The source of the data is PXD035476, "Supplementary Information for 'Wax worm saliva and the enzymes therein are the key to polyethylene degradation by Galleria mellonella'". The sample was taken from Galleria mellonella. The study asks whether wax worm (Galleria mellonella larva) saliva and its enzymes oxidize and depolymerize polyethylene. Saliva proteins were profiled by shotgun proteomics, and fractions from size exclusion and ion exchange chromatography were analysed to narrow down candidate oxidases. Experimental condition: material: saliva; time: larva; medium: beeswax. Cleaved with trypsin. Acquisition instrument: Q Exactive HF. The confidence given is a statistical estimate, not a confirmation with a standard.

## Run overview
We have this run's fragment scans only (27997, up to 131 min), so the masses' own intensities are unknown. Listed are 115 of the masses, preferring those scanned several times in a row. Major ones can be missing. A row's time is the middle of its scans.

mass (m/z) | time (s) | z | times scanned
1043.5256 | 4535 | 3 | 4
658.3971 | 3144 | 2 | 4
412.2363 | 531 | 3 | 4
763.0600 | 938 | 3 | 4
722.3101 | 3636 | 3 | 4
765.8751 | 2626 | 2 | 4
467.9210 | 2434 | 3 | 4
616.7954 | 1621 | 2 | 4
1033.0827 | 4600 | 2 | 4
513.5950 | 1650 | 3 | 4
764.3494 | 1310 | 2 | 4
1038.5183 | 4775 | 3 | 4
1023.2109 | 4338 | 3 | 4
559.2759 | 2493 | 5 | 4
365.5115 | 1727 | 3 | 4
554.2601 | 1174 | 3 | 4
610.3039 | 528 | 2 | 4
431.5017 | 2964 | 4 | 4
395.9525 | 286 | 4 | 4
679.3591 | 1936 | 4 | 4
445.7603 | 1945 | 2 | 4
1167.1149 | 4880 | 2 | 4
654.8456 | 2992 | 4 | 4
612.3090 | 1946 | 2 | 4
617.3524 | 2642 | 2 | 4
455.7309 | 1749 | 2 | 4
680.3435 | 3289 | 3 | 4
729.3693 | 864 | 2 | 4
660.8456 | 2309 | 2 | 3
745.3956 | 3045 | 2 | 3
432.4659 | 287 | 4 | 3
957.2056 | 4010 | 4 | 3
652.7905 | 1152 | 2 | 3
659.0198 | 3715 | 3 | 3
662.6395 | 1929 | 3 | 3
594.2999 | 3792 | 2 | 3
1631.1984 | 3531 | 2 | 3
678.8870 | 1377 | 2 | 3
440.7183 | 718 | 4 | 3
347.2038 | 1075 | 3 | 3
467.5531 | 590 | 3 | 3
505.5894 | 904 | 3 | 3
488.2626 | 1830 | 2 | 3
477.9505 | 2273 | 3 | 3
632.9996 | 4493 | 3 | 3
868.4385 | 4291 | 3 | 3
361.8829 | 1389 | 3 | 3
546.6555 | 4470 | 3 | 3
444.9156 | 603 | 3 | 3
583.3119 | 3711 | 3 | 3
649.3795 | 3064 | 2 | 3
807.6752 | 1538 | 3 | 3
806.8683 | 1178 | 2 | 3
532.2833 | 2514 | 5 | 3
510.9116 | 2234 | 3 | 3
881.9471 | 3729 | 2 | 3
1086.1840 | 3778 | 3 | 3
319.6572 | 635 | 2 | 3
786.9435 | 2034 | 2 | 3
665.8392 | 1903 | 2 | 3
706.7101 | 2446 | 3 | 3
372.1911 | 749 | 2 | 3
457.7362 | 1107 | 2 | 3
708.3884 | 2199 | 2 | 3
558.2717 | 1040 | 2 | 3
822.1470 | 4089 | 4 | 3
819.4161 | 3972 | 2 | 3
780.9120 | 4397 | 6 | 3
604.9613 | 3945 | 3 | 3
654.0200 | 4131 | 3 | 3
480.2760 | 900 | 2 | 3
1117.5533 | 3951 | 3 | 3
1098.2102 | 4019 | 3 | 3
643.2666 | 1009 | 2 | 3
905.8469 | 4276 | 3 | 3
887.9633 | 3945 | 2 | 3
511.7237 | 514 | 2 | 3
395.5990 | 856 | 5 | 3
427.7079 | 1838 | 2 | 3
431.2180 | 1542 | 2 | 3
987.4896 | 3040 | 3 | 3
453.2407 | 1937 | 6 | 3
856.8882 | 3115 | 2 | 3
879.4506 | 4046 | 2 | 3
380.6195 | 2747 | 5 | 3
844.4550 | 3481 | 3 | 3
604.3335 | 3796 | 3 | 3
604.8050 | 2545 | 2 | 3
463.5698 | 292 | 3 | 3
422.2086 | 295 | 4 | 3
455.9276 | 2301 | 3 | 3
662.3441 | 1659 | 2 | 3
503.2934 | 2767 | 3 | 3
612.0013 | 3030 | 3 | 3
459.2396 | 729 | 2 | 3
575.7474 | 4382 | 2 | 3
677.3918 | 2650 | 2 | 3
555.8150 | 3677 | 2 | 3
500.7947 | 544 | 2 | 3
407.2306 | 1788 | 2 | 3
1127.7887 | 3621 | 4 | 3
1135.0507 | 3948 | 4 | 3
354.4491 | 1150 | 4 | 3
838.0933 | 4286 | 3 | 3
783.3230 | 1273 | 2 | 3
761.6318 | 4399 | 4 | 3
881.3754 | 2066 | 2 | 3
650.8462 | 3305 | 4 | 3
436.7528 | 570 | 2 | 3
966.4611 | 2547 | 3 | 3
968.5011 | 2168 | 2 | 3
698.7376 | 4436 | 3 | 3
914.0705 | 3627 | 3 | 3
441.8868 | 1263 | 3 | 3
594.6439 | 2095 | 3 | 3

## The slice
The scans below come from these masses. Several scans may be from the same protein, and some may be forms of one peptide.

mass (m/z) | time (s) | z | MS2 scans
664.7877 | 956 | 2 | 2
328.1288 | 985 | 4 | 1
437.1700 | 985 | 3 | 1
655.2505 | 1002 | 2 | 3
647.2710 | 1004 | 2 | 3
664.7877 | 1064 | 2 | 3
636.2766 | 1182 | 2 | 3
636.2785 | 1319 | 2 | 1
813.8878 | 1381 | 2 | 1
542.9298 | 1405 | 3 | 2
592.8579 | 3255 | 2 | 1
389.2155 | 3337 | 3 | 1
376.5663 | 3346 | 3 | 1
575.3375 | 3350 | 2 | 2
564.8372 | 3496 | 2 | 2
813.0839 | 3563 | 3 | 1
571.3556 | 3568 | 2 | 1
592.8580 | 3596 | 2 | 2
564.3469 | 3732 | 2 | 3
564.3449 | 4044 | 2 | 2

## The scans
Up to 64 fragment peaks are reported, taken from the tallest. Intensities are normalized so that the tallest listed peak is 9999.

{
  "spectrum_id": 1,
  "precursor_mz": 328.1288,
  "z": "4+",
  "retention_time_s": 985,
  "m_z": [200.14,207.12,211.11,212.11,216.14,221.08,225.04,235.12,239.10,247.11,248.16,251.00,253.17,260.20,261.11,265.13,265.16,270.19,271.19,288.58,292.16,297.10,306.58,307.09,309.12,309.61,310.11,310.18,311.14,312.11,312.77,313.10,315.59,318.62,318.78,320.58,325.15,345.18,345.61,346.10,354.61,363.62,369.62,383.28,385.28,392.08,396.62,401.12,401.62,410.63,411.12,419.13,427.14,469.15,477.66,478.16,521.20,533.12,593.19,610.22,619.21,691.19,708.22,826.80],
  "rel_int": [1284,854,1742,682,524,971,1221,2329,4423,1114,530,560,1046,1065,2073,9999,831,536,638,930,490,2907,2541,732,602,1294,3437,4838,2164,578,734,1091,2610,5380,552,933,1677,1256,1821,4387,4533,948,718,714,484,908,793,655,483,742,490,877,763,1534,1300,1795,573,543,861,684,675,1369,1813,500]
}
Plausible peptides: {"QVDPDDEYYK plus a calcium ion in place of two protons (+37.947 Da), site not determined": "40%"}
From: Arylphorin-like (LOC113516215, A0ABM3N0F0), if the peptide is right
Assignments: y(2) at 310.18, b(4) at 478.16, b(5) at 593.19, b(6) at 708.22, y(2)-H2O at 292.16, b(2)-NH3 at 211.11, b(6)-NH3 at 691.19, a(2) at 200.14

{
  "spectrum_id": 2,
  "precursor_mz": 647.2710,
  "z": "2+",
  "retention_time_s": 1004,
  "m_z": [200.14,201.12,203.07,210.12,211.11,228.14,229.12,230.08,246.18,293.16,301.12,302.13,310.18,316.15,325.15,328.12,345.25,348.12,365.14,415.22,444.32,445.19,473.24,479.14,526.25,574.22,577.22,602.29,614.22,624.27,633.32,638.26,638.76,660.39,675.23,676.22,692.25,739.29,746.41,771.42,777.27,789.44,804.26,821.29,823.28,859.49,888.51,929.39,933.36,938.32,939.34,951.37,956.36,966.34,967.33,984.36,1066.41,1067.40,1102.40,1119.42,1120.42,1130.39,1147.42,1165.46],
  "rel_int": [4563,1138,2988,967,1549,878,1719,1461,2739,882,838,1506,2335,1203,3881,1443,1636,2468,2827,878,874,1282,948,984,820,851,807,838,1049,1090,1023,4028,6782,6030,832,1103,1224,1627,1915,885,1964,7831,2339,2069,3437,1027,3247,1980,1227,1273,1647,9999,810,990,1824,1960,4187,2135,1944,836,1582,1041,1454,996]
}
Plausible peptides: {"QVDPDDEYYK plus a sodium ion in place of a proton (+21.982 Da), site not determined": "90%"}
From: Arylphorin-like (LOC113516215, A0ABM3N0F0)
Assignments: y(2) at 310.18, y(3) at 473.24, y(4) at 602.29, y(7) at 929.39, y(8) at 1066.41, y(9) at 1165.46, b(2) at 228.14, b(3) at 365.14, b(5) at 577.22, b(6) at 692.25, b(7) at 821.29, b(8) at 984.36, b(9) at 1147.42, b(2)-H2O at 210.12, b(2)-NH3 at 211.11, b(3)-NH3 at 348.12, b(6)-NH3 at 675.23, b(7)-NH3 at 804.26, b(8)-H2O at 966.34, b(8)-NH3 at 967.33, b(9)-NH3 at 1130.39, a(2) at 200.14, a(8) at 956.36, a(9) at 1119.42, p-H2O++ at 638.26, p-NH3++ at 638.76, PDD internal at 328.12

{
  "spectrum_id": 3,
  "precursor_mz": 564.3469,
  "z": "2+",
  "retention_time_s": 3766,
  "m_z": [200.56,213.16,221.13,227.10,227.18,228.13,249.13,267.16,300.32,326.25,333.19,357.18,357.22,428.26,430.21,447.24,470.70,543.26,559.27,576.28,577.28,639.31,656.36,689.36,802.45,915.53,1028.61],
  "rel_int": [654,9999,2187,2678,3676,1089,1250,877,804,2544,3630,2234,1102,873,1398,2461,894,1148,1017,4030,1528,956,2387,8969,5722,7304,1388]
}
Plausible peptides: {"VLLLLENWK": "99%"}
From: Arylphorin-like (LOC113516215, A0ABM3N0F0)
Assignments: y(2) at 333.19, y(3) at 447.24, y(4) at 576.28, y(5) at 689.36, y(6) at 802.45, y(7) at 915.53, y(8) at 1028.61, b(2) at 213.16, b(3) at 326.25, y(3)-NH3 at 430.21, LL internal at 227.18, LEN internal at 357.18, LENW internal at 543.26

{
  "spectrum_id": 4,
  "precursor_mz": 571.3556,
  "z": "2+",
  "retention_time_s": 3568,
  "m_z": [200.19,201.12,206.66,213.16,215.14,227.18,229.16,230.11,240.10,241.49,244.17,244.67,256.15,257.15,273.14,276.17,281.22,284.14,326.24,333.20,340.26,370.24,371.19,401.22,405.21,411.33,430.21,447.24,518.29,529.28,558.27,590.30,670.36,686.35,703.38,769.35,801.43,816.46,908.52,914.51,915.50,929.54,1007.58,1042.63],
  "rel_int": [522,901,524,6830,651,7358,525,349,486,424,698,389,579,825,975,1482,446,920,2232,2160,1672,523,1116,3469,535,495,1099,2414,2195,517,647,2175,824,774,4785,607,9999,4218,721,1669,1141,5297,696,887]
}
Compared with scan 3, this peptide measures about 14.02 Da heavier. The peaks in common include that scan's b(2), b(3), y(2) and y(3). Shifted by that mass: that scan's y(4) to 590.30, y(5) to 703.38, y(6) to 816.46, y(7) to 929.54, y(8) to 1042.63.
Plausible peptides: {"VLLLLE(+14.02)NWK": "90%"}
From: Arylphorin-like (LOC113516215, A0ABM3N0F0)
Assignments: y(2) at 333.20, y(3) at 447.24, y(4) at 590.30, y(5) at 703.38, y(6) at 816.46, y(7) at 929.54, y(8) at 1042.63, b(2) at 213.16, b(3) at 326.24, y(3)-NH3 at 430.21, y(5)-NH3 at 686.35, LL internal at 227.18, LE(+14.02)-CO internal at 229.16, LE(+14.02) internal at 257.15, LLL internal at 340.26, LLE(+14.02) internal at 370.24, LE(+14.02)N internal at 371.19

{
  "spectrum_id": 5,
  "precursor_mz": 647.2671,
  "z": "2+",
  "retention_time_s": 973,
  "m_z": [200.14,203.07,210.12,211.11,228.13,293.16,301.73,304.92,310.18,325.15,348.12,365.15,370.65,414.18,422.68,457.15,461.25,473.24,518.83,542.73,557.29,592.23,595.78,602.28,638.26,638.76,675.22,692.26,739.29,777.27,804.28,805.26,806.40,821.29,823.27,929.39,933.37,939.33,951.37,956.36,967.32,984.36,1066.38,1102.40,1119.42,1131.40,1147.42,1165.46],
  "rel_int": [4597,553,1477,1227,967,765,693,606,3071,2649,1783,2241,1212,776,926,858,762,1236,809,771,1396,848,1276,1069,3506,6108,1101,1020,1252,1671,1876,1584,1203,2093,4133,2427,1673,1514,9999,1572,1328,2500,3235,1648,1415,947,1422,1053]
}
Same precursor as scan 2. A modification may sit on another residue here, which would move the fragments between the two sites. The peaks in common include that scan's b(7), b(8), b(9), y(2), y(3), y(4), y(8) and y(9).
Plausible peptides: {"QVDPDDEYYK, carrying a sodium ion in place of a proton (+21.982 Da) at an undetermined site": "90%"}
From: Arylphorin-like (LOC113516215, A0ABM3N0F0)
Assignments: y(2) at 310.18, y(3) at 473.24, y(4) at 602.28, y(5) at 739.29, y(7) at 951.37, y(8) at 1066.38, y(9) at 1165.46, b(2) at 228.13, b(6) at 692.26, b(7) at 821.29, b(8) at 984.36, b(9) at 1147.42, y(7)-H2O at 933.37, b(2)-H2O at 210.12, b(2)-NH3 at 211.11, b(3)-H2O at 325.15, b(6)-NH3 at 675.22, b(7)-NH3 at 804.28, b(8)-NH3 at 967.32, a(2) at 200.14, a(9) at 1119.42, p-H2O++ at 638.26, p-NH3++ at 638.76

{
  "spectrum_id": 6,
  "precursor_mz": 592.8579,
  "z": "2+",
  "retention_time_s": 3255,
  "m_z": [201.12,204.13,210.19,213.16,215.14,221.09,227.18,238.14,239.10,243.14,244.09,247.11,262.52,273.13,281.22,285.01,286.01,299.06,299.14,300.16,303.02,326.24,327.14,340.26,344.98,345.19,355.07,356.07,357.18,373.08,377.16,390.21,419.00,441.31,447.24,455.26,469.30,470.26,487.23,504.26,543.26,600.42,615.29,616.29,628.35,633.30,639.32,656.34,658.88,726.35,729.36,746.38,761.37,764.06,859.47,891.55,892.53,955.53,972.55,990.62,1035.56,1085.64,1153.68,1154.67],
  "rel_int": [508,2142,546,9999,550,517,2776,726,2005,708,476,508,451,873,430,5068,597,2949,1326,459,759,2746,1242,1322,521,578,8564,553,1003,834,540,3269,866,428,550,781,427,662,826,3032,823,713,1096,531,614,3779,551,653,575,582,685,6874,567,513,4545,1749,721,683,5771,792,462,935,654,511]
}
Plausible peptides: none found

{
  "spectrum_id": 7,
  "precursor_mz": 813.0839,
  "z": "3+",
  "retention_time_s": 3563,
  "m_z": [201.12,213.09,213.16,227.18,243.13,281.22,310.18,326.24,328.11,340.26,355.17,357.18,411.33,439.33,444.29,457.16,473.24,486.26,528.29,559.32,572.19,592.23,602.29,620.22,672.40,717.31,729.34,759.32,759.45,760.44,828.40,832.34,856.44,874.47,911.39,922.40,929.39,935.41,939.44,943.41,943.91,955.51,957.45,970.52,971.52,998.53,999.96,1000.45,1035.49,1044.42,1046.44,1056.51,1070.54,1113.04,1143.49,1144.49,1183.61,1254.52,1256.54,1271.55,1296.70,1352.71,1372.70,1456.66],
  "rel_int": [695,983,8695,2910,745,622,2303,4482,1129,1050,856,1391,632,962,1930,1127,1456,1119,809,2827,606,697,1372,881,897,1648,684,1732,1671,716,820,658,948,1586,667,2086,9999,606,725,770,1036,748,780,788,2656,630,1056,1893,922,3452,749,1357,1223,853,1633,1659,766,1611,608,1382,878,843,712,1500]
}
Relative to scan 2, this peptide measures about 1143.70 Da heavier. Shared peaks include scan 2's y(2), y(3), y(4) and y(7).
Plausible peptides: {"VLLLLENWK(+57.02)QVDPDDEYYK": "85%"}
From: Arylphorin-like (LOC113516215, A0ABM3N0F0)
Assignments: y(2) at 310.18, y(3) at 473.24, y(4) at 602.29, y(5) at 717.31, y(6) at 832.34, y(7) at 929.39, y(8) at 1044.42, y(9) at 1143.49, y(10) at 1271.55, y(11) at 1456.66, y(14)++ at 943.41, y(15)++ at 999.96, y(16)++ at 1056.51, y(17)++ at 1113.04, b(2) at 213.16, b(3) at 326.24, b(4) at 439.33, y(7)-H2O at 911.39, y(10)-NH3 at 1254.52, a(4) at 411.33, DP internal at 213.09, LL internal at 227.18, LE internal at 243.13, DPD internal at 328.11, LLL internal at 340.26, LEN internal at 357.18, PDDE internal at 457.16, PDDEY internal at 620.22, y(14)++ 13C at 943.91, y(15)++ 13C at 1000.45, y(9) 13C at 1144.49

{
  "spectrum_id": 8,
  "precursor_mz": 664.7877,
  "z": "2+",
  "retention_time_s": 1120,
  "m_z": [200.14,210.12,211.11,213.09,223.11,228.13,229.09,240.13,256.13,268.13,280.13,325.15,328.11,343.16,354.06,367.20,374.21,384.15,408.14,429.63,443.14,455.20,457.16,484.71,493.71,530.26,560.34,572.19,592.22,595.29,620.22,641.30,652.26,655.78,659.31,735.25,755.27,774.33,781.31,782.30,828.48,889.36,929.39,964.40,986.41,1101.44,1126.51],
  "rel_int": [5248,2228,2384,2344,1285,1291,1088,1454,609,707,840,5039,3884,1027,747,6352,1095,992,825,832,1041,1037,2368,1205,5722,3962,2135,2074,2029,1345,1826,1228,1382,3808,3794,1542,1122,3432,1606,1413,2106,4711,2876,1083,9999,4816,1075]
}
Plausible peptides: unassigned

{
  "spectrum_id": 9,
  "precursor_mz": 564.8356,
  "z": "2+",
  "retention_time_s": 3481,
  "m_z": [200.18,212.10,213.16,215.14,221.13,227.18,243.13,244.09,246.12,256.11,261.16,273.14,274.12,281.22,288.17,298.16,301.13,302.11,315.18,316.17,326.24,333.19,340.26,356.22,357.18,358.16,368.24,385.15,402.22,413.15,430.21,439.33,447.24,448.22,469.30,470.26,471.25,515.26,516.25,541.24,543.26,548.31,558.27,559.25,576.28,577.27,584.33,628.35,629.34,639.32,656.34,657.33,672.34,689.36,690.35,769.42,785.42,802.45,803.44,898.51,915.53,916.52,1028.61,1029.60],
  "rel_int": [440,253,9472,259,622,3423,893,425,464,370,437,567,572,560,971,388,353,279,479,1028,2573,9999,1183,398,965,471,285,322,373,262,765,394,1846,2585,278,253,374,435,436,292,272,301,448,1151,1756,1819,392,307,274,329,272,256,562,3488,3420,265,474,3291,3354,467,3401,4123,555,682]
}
Against scan 3, this peptide measures about 0.98 Da heavier. Shared peaks include scan 3's b(2), b(3) and y(2). Moved by the same mass: that scan's y(3) to 448.22, y(4) to 577.27, y(5) to 690.35, y(6) to 803.44, y(7) to 916.52.
Plausible peptides: {"VLLLLEN(+0.98)WK": "95%"}
From: Arylphorin-like (LOC113516215, A0ABM3N0F0)
Assignments: y(2) at 333.19, y(3) at 448.22, y(4) at 577.27, y(5) at 690.35, y(6) at 803.44, y(6)++ at 402.22, y(7) at 916.52, y(8) at 1029.60, b(2) at 213.16, b(3) at 326.24, b(4) at 439.33, y(2)-H2O at 315.18, y(2)-NH3 at 316.17, y(3)-H2O at 430.21, y(4)-H2O at 559.25, y(5)-H2O at 672.34, y(6)-H2O at 785.42, y(7)-H2O at 898.51, LE-CO internal at 215.14, LL internal at 227.18, LE internal at 243.13, N(+0.98)W internal at 302.11, LLL internal at 340.26, LLE internal at 356.22, LEN(+0.98) internal at 358.16, LLLE internal at 469.30, LLEN(+0.98) internal at 471.25

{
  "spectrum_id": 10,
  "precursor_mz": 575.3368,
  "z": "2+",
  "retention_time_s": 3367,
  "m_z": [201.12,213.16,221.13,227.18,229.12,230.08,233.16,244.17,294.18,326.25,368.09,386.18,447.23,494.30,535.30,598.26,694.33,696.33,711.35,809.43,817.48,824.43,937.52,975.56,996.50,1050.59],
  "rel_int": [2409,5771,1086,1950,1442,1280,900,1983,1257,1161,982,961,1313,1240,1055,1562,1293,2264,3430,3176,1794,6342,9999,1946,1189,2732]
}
Against scan 3, the neutral mass is about 21.98 Da heavier. Shared peaks include scan 3's b(2) and b(3). Moved by the same mass: that scan's y(4) to 598.26, y(5) to 711.35, y(6) to 824.43, y(7) to 937.52, y(8) to 1050.59.
Plausible peptides: {"VLLLLENWK and a sodium ion in place of a proton (+21.982 Da), position not fixed by the fragments": "90%"}
From: Arylphorin-like (LOC113516215, A0ABM3N0F0)
Assignments: y(4) at 598.26, y(5) at 711.35, y(6) at 824.43, y(7) at 937.52, y(8) at 1050.59, b(2) at 213.16, b(3) at 326.25, b(7) at 817.48, LL internal at 227.18

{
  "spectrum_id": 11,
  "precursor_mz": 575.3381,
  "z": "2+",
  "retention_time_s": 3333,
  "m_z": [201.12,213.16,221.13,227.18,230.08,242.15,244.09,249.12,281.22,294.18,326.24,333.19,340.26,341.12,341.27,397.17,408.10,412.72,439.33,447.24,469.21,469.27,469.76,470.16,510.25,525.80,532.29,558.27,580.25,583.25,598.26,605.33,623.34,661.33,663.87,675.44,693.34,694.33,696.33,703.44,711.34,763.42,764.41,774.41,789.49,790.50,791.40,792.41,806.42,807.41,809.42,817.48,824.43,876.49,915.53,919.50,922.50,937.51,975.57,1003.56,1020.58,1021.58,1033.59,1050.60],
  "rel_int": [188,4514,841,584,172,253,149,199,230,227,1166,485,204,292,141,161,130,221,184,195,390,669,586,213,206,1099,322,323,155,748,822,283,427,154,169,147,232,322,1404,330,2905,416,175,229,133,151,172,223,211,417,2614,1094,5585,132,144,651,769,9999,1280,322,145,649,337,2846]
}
The same precursor as scan 10. The peaks in common include that scan's b(2), b(3), b(7), y(4), y(5), y(6), y(7) and y(8).
Plausible peptides: {"VLLLLENWK + a sodium ion in place of a proton (+21.982 Da) (site open)": "90%"}
From: Arylphorin-like (LOC113516215, A0ABM3N0F0)
Assignments: y(2) at 333.19, y(3) at 447.24, y(4) at 598.26, y(5) at 711.34, y(6) at 824.43, y(6)++ at 412.72, y(7) at 937.51, y(8) at 1050.60, y(8)++ at 525.80, b(2) at 213.16, b(3) at 326.24, b(4) at 439.33, b(6) at 703.44, b(7) at 817.48, b(8) at 1003.56, y(4)-H2O at 580.25, y(5)-H2O at 693.34, y(6)-H2O at 806.42, y(7)-H2O at 919.50, a(6) at 675.44, a(8) at 975.57, LL internal at 227.18, LLL internal at 340.26

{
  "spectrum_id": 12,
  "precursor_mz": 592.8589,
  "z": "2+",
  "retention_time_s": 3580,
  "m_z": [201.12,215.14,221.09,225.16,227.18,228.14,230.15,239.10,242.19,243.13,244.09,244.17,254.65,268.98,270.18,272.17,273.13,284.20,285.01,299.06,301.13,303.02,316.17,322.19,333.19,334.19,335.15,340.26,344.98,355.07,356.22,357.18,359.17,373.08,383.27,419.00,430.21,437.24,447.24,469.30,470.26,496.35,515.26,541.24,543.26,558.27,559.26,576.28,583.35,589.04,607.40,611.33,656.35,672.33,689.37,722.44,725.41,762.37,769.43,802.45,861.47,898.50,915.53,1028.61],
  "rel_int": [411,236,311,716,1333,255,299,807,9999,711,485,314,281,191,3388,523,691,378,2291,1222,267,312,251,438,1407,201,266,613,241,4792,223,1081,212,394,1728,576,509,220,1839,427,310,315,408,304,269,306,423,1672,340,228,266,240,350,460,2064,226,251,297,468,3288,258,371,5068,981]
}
Compared with scan 3, the neutral mass is about 57.02 Da heavier. The peaks in common include scan 3's y(2), y(3), y(4), y(5), y(6), y(7) and y(8). Moved by the same mass: scan 3's b(2) to 270.18, b(3) to 383.27.
Plausible peptides: {"(+57.02)-VLLLLENWK": "85%"}
From: Arylphorin-like (LOC113516215, A0ABM3N0F0)
Assignments: y(2) at 333.19, y(3) at 447.24, y(4) at 576.28, y(5) at 689.37, y(6) at 802.45, y(7) at 915.53, y(8) at 1028.61, b(2) at 270.18, b(3) at 383.27, b(4) at 496.35, y(2)-NH3 at 316.17, y(3)-NH3 at 430.21, y(4)-H2O at 558.27, y(7)-NH3 at 898.50, a(2) at 242.19, LE-CO internal at 215.14, LL internal at 227.18, LE internal at 243.13, EN internal at 244.09, NW-CO internal at 273.13, NW internal at 301.13, LLL internal at 340.26, LLE internal at 356.22, LEN internal at 357.18, LLLE internal at 469.30, LENW internal at 543.26

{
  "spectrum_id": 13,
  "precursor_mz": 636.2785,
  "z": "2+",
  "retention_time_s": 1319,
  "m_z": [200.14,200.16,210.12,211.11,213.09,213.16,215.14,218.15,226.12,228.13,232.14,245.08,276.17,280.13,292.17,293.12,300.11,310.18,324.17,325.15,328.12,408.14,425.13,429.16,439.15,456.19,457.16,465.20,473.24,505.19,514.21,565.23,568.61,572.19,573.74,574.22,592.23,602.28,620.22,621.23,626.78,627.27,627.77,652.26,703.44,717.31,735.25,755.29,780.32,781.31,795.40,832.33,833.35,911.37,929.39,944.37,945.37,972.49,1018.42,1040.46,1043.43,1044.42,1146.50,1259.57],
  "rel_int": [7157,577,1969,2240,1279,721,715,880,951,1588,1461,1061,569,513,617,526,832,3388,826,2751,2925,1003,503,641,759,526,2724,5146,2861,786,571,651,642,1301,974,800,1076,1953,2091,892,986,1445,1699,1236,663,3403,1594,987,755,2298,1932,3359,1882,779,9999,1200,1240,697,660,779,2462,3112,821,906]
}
Against scan 5, this peptide measures about 21.98 Da lighter. Recurring here: that scan's b(2), y(2), y(3) and y(4). Shifted by that mass: scan 5's y(5) to 717.31, y(7) to 929.39, y(8) to 1044.42.
Plausible peptides: {"QVDPDDEYYK": "99%"}
From: Arylphorin-like (LOC113516215, A0ABM3N0F0)
Assignments: y(2) at 310.18, y(3) at 473.24, y(4) at 602.28, y(5) at 717.31, y(6) at 832.33, y(7) at 929.39, y(7)++ at 465.20, y(8) at 1044.42, b(2) at 228.13, y(2)-H2O at 292.17, y(7)-H2O at 911.37, y(7)-H2O++ at 456.19, b(2)-H2O at 210.12, b(2)-NH3 at 211.11, b(3)-H2O at 325.15, b(6)-H2O at 652.26, b(8)-H2O at 944.37, a(2) at 200.14, p-H2O++ at 627.27, DP internal at 213.09, DE internal at 245.08, EY internal at 293.12, DPD internal at 328.12, DEY internal at 408.14, PDDE internal at 457.16, p-H2O++ 13C at 627.77, b(8)-H2O 13C at 945.37

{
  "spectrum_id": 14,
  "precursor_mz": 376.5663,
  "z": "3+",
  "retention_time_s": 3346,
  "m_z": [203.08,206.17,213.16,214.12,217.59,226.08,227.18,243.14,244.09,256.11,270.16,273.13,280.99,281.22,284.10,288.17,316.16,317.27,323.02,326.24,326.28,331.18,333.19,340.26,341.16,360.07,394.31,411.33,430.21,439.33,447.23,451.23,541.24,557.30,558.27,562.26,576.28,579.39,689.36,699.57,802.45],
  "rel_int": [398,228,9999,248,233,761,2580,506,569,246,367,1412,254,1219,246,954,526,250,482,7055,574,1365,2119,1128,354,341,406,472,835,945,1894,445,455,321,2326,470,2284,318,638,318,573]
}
The same neutral mass as scan 3, at another charge, but 7 min earlier. Recurring here: scan 3's b(2), b(3), y(2), y(3), y(4), y(5) and y(6).
Plausible peptides: {"VLLLLENWK": "99%"}
From: Arylphorin-like (LOC113516215, A0ABM3N0F0)
Assignments: y(2) at 333.19, y(3) at 447.23, y(4) at 576.28, y(5) at 689.36, y(6) at 802.45, b(2) at 213.16, b(3) at 326.24, b(4) at 439.33, y(2)-NH3 at 316.16, y(3)-NH3 at 430.21, y(4)-H2O at 558.27, a(4) at 411.33, EN-H2O internal at 226.08, LL internal at 227.18, LE internal at 243.14, EN internal at 244.09, LLL internal at 340.26

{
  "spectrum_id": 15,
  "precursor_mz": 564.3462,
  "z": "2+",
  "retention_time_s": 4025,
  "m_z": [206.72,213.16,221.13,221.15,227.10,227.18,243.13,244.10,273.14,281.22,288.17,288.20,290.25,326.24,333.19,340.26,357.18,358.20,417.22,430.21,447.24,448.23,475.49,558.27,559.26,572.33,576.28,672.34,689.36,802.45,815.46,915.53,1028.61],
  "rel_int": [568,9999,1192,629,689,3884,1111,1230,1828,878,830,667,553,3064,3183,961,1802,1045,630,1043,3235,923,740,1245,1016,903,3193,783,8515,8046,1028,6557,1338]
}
Same neutral mass as scan 14, at another charge, but 11 min later. Shared peaks include that scan's b(2), b(3), y(2), y(3), y(4), y(5) and y(6).
Plausible peptides: {"VLLLLENWK": "99%"}
From: Arylphorin-like (LOC113516215, A0ABM3N0F0)
Assignments: y(2) at 333.19, y(3) at 447.24, y(4) at 576.28, y(5) at 689.36, y(6) at 802.45, y(7) at 915.53, y(8) at 1028.61, b(2) at 213.16, b(3) at 326.24, y(3)-NH3 at 430.21, y(4)-H2O at 558.27, y(5)-NH3 at 672.34, LL internal at 227.18, LE internal at 243.13, EN internal at 244.10, LLL internal at 340.26, LEN internal at 357.18

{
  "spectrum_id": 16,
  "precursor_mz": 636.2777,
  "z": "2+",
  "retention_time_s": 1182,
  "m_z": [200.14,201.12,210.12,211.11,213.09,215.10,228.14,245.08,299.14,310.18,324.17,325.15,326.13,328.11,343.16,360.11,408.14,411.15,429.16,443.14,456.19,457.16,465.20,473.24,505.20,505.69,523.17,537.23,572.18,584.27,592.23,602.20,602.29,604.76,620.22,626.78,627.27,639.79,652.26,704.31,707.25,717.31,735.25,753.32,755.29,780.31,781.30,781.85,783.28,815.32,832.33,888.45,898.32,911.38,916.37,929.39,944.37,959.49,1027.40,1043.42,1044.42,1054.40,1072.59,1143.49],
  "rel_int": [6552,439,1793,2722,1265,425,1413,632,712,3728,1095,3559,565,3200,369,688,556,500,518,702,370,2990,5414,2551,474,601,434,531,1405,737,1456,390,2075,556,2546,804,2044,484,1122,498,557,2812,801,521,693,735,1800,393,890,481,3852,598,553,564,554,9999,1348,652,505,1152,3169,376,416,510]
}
The same precursor as scan 13, but 2 min earlier. Shared peaks include that scan's y(2), y(3), y(4), y(5), y(6), y(7), y(7)++ and y(8).
Plausible peptides: {"QVDPDDEYYK": "99%"}
From: Arylphorin-like (LOC113516215, A0ABM3N0F0)
Assignments: y(2) at 310.18, y(3) at 473.24, y(4) at 602.29, y(5) at 717.31, y(6) at 832.33, y(7) at 929.39, y(7)++ at 465.20, y(8) at 1044.42, y(9) at 1143.49, b(2) at 228.14, b(3) at 343.16, y(4)-H2O at 584.27, y(6)-NH3 at 815.32, y(7)-H2O at 911.38, y(7)-H2O++ at 456.19, y(8)-NH3 at 1027.40, b(2)-H2O at 210.12, b(2)-NH3 at 211.11, b(3)-H2O at 325.15, b(3)-NH3 at 326.13, b(5)-H2O at 537.23, b(6)-H2O at 652.26, b(7)-H2O at 781.30, b(8)-H2O at 944.37, a(2) at 200.14, p-H2O++ at 627.27, DP internal at 213.09, VD internal at 215.10, DE internal at 245.08, DPD internal at 328.11, DDE internal at 360.11, DEY internal at 408.14, DPDD internal at 443.14, PDDE internal at 457.16, DDEY internal at 523.17, PDDEY internal at 620.22, PDDEYY internal at 783.28

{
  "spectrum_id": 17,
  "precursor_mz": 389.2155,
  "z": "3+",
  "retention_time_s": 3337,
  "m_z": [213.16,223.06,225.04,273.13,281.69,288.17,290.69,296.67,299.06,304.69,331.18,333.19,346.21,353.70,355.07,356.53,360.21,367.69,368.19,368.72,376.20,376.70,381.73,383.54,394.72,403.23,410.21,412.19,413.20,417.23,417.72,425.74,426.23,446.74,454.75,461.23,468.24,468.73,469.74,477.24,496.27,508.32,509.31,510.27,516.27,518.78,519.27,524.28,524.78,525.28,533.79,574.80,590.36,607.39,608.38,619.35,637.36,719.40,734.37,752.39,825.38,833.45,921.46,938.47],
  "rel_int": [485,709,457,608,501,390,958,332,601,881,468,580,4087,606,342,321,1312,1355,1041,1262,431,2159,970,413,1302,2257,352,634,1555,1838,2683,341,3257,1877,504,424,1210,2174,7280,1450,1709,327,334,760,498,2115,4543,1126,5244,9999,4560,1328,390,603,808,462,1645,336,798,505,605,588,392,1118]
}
Compared with scan 11, the neutral mass is about 15.96 Da heavier. The peaks in common include that scan's b(2) and y(2). Moved by the same mass, divided by the ion's charge: that scan's b(6) to 719.40, b(7) to 833.45, y(8)++ to 533.79.
Plausible peptides: {"VLLLLENWK with a calcium ion in place of two protons (+37.947 Da) (unlocalised)": "75%"}
From: Arylphorin-like (LOC113516215, A0ABM3N0F0), if the peptide is right
Assignments: y(2) at 333.19, y(7)++ at 477.24, y(8)++ at 533.79, b(2) at 213.16, b(6) at 719.40, b(7) at 833.45, y(6)-NH3++ at 412.19, y(7)-H2O++ at 468.24, y(7)-NH3++ at 468.73, y(8)-H2O++ at 524.78, y(8)-NH3++ at 525.28, p-NH3+++ at 383.54

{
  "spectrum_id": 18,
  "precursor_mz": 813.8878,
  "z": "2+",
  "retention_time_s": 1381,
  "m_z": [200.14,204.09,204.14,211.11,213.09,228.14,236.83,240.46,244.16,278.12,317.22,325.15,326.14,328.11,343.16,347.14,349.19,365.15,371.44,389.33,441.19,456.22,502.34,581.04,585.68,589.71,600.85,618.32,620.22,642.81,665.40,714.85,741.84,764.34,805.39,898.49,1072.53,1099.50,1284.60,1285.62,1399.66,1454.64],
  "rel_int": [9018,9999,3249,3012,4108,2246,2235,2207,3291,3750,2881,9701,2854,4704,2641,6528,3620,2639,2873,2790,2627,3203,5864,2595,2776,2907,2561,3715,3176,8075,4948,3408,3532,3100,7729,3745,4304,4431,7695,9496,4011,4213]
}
Against scan 13, this peptide measures about 355.22 Da heavier. The peaks in common include that scan's b(2). Moved by the same mass, divided by the ion's charge: that scan's y(2) to 665.40 (y(5) here), y(5) to 1072.53 (y(8) here), y(7) to 1284.60 (y(10) here), y(7)++ to 642.81 (y(10)++ here), y(8) to 1399.66 (y(11) here).
Plausible peptides: {"QVDPDDEYYK(+57.02)IGK": "90%"}
From: Arylphorin-like (LOC113516215, A0ABM3N0F0)
Assignments: y(2) at 204.14, y(3) at 317.22, y(4) at 502.34, y(5) at 665.40, y(8) at 1072.53, y(10) at 1284.60, y(10)++ at 642.81, y(11) at 1399.66, b(2) at 228.14, b(3) at 343.16, b(2)-NH3 at 211.11, b(3)-H2O at 325.15, b(3)-NH3 at 326.14, a(2) at 200.14, p-NH3++ at 805.39, DP internal at 213.09, DPD internal at 328.11, YK(+57.02) internal at 349.19, PDDEY internal at 620.22, y(10) 13C at 1285.62

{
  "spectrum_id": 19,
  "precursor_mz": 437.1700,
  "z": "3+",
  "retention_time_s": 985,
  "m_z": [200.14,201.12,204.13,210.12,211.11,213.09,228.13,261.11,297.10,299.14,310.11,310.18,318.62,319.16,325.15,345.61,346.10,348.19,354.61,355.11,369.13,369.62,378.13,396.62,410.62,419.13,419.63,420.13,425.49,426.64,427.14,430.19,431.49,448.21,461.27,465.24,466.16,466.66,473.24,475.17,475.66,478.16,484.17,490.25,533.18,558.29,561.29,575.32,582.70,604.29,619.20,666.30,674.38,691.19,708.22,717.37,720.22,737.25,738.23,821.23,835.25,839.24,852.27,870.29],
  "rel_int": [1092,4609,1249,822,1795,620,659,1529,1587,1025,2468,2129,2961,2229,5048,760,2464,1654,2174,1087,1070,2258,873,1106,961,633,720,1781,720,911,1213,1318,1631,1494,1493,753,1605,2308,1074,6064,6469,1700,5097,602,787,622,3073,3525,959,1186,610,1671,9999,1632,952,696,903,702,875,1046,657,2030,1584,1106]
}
Relative to scan 13, the neutral mass is about 37.95 Da heavier. Shared peaks include scan 13's b(2), y(2) and y(3). Moved by the same mass, divided by the ion's charge: that scan's y(6) to 870.29, y(7)++ to 484.17.
Plausible peptides: {"QVDPDDEYYK plus a calcium ion in place of two protons (+37.947 Da), site not determined": "90%"}
From: Arylphorin-like (LOC113516215, A0ABM3N0F0)
Assignments: y(2) at 310.18, y(3) at 473.24, y(6) at 870.29, y(7)++ at 484.17, b(2) at 228.13, b(6) at 708.22, y(6)-H2O at 852.27, y(6)-H2O++ at 426.64, y(6)-NH3++ at 427.14, y(7)-H2O++ at 475.17, y(7)-NH3++ at 475.66, b(2)-H2O at 210.12, b(2)-NH3 at 211.11, b(3)-H2O at 325.15, b(6)-NH3 at 691.19, a(2) at 200.14, p-NH3+++ at 431.49, PD(+37.95)DEYY internal at 821.23

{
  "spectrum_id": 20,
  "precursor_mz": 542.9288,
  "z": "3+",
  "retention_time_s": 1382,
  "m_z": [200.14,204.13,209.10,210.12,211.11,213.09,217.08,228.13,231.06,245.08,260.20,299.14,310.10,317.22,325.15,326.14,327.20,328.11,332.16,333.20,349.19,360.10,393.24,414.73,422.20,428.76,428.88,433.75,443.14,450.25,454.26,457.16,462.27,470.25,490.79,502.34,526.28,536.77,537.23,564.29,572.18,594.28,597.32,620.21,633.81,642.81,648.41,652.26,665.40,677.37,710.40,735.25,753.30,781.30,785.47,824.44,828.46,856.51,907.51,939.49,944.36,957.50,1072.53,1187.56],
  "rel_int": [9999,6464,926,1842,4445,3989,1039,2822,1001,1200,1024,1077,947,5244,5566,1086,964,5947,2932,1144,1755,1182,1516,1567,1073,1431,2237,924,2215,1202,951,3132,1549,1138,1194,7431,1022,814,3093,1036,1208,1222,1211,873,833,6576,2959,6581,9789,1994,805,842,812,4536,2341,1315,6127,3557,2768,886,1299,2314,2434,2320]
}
Same neutral mass as scan 18, at another charge and at about the same time. The peaks in common include scan 18's b(2), y(2), y(3), y(4), y(5), y(8) and y(10)++.
Plausible peptides: {"QVDPDDEYYK(+57.02)IGK": "90%"}
From: Arylphorin-like (LOC113516215, A0ABM3N0F0)
Assignments: y(2) at 204.13, y(3) at 317.22, y(4) at 502.34, y(5) at 665.40, y(5)++ at 333.20, y(6) at 828.46, y(6)++ at 414.73, y(7) at 957.50, y(8) at 1072.53, y(8)++ at 536.77, y(9) at 1187.56, y(9)++ at 594.28, y(10)++ at 642.81, y(10)+++ at 428.88, b(2) at 228.13, y(7)-H2O at 939.49, y(7)-H2O++ at 470.25, y(10)-H2O++ at 633.81, b(2)-H2O at 210.12, b(2)-NH3 at 211.11, b(3)-H2O at 325.15, b(3)-NH3 at 326.14, b(4)-H2O at 422.20, b(6)-H2O at 652.26, b(7)-H2O at 781.30, b(8)-H2O at 944.36, a(2) at 200.14, DP internal at 213.09, DE-CO internal at 217.08, DD internal at 231.06, DE internal at 245.08, DPD internal at 328.11, YK(+57.02) internal at 349.19, DDE internal at 360.10, DPDD internal at 443.14, PDDE internal at 457.16, YK(+57.02)I internal at 462.27

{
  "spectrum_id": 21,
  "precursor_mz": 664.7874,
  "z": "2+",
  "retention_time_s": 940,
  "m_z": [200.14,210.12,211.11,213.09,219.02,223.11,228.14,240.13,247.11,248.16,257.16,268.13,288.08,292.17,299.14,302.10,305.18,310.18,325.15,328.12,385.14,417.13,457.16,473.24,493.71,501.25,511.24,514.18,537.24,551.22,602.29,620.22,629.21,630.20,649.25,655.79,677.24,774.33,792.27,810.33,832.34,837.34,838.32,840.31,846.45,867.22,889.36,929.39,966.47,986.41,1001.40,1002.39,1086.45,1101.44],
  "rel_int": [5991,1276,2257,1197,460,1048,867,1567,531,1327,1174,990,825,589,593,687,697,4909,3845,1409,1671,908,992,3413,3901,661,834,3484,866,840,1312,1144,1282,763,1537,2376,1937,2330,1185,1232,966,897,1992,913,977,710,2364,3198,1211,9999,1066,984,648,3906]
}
Relative to scan 13, the neutral mass is about 57.02 Da heavier. Recurring here: that scan's b(2), y(2), y(3) and y(4). Shifted by that mass, divided by the ion's charge: scan 13's y(5) to 774.33, y(6) to 889.36, y(7) to 986.41, y(7)++ to 493.71, y(8) to 1101.44.
Plausible peptides: {"QVDPDD(+57.02)EYYK": "70%"}
From: Arylphorin-like (LOC113516215, A0ABM3N0F0), if the peptide is right
Assignments: y(2) at 310.18, y(3) at 473.24, y(4) at 602.29, y(5) at 774.33, y(6) at 889.36, y(7) at 986.41, y(7)++ at 493.71, y(8) at 1101.44, y(8)++ at 551.22, b(2) at 228.14, y(2)-H2O at 292.17, b(2)-H2O at 210.12, b(2)-NH3 at 211.11, b(3)-H2O at 325.15, b(5)-H2O at 537.24, b(7)-H2O at 838.32, b(8)-H2O at 1001.40, a(2) at 200.14, p-H2O++ at 655.79, DP internal at 213.09, DD(+57.02) internal at 288.08, D(+57.02)E internal at 302.10, DPD internal at 328.12, PDD(+57.02) internal at 385.14, DD(+57.02)E internal at 417.13, PDD(+57.02)E internal at 514.18, PDD(+57.02)EY internal at 677.24, PDD(+57.02)EYY internal at 840.31

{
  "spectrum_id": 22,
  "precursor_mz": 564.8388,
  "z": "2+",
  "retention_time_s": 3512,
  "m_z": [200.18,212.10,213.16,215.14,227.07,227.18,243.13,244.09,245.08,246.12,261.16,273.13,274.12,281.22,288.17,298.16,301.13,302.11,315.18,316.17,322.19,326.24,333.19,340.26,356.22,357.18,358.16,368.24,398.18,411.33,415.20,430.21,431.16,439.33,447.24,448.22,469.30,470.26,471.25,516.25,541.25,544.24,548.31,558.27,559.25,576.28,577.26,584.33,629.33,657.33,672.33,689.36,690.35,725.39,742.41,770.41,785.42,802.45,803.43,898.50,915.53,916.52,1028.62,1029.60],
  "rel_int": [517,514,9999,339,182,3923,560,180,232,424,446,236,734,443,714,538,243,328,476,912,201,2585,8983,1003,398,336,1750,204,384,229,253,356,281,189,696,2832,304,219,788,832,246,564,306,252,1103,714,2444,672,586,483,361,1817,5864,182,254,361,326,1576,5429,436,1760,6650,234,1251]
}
The same precursor as scan 9. Recurring here: that scan's b(4), y(2), y(3), y(4), y(5), y(6), y(7) and y(8).
Plausible peptides: {"VLLLLEN(+0.98)WK": "99%"}
From: Arylphorin-like (LOC113516215, A0ABM3N0F0)
Assignments: y(2) at 333.19, y(3) at 448.22, y(4) at 577.26, y(5) at 690.35, y(6) at 803.43, y(7) at 916.52, y(8) at 1029.60, b(2) at 213.16, b(3) at 326.24, b(4) at 439.33, y(2)-H2O at 315.18, y(2)-NH3 at 316.17, y(3)-H2O at 430.21, y(4)-H2O at 559.25, y(5)-H2O at 672.33, y(6)-H2O at 785.42, y(7)-H2O at 898.50, a(4) at 411.33, LE-CO internal at 215.14, EN(+0.98)-H2O internal at 227.07, LL internal at 227.18, LE internal at 243.13, EN(+0.98) internal at 245.08, N(+0.98)W-CO internal at 274.12, N(+0.98)W internal at 302.11, LLL internal at 340.26, LLE internal at 356.22, LEN(+0.98) internal at 358.16, EN(+0.98)W internal at 431.16, LLLE internal at 469.30, LLEN(+0.98) internal at 471.25, LEN(+0.98)W internal at 544.24

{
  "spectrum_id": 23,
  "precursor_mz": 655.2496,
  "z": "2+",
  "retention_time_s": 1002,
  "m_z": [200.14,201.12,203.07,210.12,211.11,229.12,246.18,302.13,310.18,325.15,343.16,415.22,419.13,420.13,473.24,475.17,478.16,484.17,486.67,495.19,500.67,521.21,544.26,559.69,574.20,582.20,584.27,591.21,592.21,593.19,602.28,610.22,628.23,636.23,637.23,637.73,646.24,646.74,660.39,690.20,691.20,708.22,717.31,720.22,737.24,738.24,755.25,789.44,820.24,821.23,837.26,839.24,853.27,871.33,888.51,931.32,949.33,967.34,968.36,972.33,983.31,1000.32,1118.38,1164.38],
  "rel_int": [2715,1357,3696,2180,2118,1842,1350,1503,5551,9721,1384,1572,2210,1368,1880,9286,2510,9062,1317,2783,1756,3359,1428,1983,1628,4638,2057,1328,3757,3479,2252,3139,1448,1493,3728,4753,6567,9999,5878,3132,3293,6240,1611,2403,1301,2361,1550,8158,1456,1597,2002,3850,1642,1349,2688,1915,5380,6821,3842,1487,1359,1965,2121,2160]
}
The same neutral mass as scan 19, in a different charge state and at about the same time. Recurring here: that scan's b(6), y(2), y(3) and y(7)++.
Plausible peptides: {"QVDPDDEYYK, carrying a calcium ion in place of two protons (+37.947 Da) at an undetermined site": "90%"}
From: Arylphorin-like (LOC113516215, A0ABM3N0F0)
Assignments: y(2) at 310.18, y(3) at 473.24, y(4) at 602.28, y(5) at 717.31, y(7) at 967.34, y(7)++ at 484.17, b(3) at 343.16, b(5) at 593.19, b(6) at 708.22, b(7) at 837.26, b(8) at 1000.32, y(4)-H2O at 584.27, y(7)-H2O at 949.33, y(7)-H2O++ at 475.17, b(2)-H2O at 210.12, b(2)-NH3 at 211.11, b(3)-H2O at 325.15, b(6)-H2O at 690.20, b(7)-NH3 at 820.24, b(8)-NH3 at 983.31, a(2) at 200.14, a(8) at 972.33, p-H2O++ at 646.24, p-NH3++ at 646.74, PD(+37.95)DEYY internal at 821.23

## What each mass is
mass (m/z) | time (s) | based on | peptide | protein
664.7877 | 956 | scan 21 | QVDPDD(+57.02)EYYK (uncertain) | Arylphorin-like (A0ABM3N0F0), if the peptide is right
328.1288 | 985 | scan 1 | QVDPDDEYYK with a calcium ion in place of two protons (+37.947 Da); the site is not settled (only a guess) | Arylphorin-like (A0ABM3N0F0), if the peptide is right
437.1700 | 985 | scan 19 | QVDPDDEYYK plus a calcium ion in place of two protons (+37.947 Da), site not determined | Arylphorin-like (A0ABM3N0F0)
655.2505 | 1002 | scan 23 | QVDPDDEYYK plus a calcium ion in place of two protons (+37.947 Da), site not determined | Arylphorin-like (A0ABM3N0F0)
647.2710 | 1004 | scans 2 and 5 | QVDPDDEYYK + a sodium ion in place of a proton (+21.982 Da) (site open) | Arylphorin-like (A0ABM3N0F0)
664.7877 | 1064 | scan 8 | no label | -
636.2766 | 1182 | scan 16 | QVDPDDEYYK | Arylphorin-like (A0ABM3N0F0)
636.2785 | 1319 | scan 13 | QVDPDDEYYK | Arylphorin-like (A0ABM3N0F0)
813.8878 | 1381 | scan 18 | QVDPDDEYYK(+57.02)IGK | Arylphorin-like (A0ABM3N0F0)
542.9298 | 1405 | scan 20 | QVDPDDEYYK(+57.02)IGK | Arylphorin-like (A0ABM3N0F0)
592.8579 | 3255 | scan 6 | no label | -
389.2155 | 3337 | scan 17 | VLLLLENWK plus a calcium ion in place of two protons (+37.947 Da), site not determined (uncertain) | Arylphorin-like (A0ABM3N0F0), if the peptide is right
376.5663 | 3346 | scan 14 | VLLLLENWK | Arylphorin-like (A0ABM3N0F0)
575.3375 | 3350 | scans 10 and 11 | VLLLLENWK plus a sodium ion in place of a proton (+21.982 Da), site not determined | Arylphorin-like (A0ABM3N0F0)
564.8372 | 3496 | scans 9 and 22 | VLLLLEN(+0.98)WK | Arylphorin-like (A0ABM3N0F0)
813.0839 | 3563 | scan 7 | VLLLLENWK(+57.02)QVDPDDEYYK | Arylphorin-like (A0ABM3N0F0)
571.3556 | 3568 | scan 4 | VLLLLE(+14.02)NWK | Arylphorin-like (A0ABM3N0F0)
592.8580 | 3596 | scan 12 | (+57.02)-VLLLLENWK | Arylphorin-like (A0ABM3N0F0)
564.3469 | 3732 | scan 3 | VLLLLENWK | Arylphorin-like (A0ABM3N0F0)
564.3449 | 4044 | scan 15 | VLLLLENWK | Arylphorin-like (A0ABM3N0F0)

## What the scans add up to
- Scans 2, 3, 4, 5, 7, 9, 10, 11, 12, 13, 14, 15, 16, 18, 19, 20, 22 and 23: 4 peptides of Arylphorin-like (LOC113516215, A0ABM3N0F0). These scans cover residues 41-62 of its 700 residues. Scans 1, 17 and 21 may belong here too.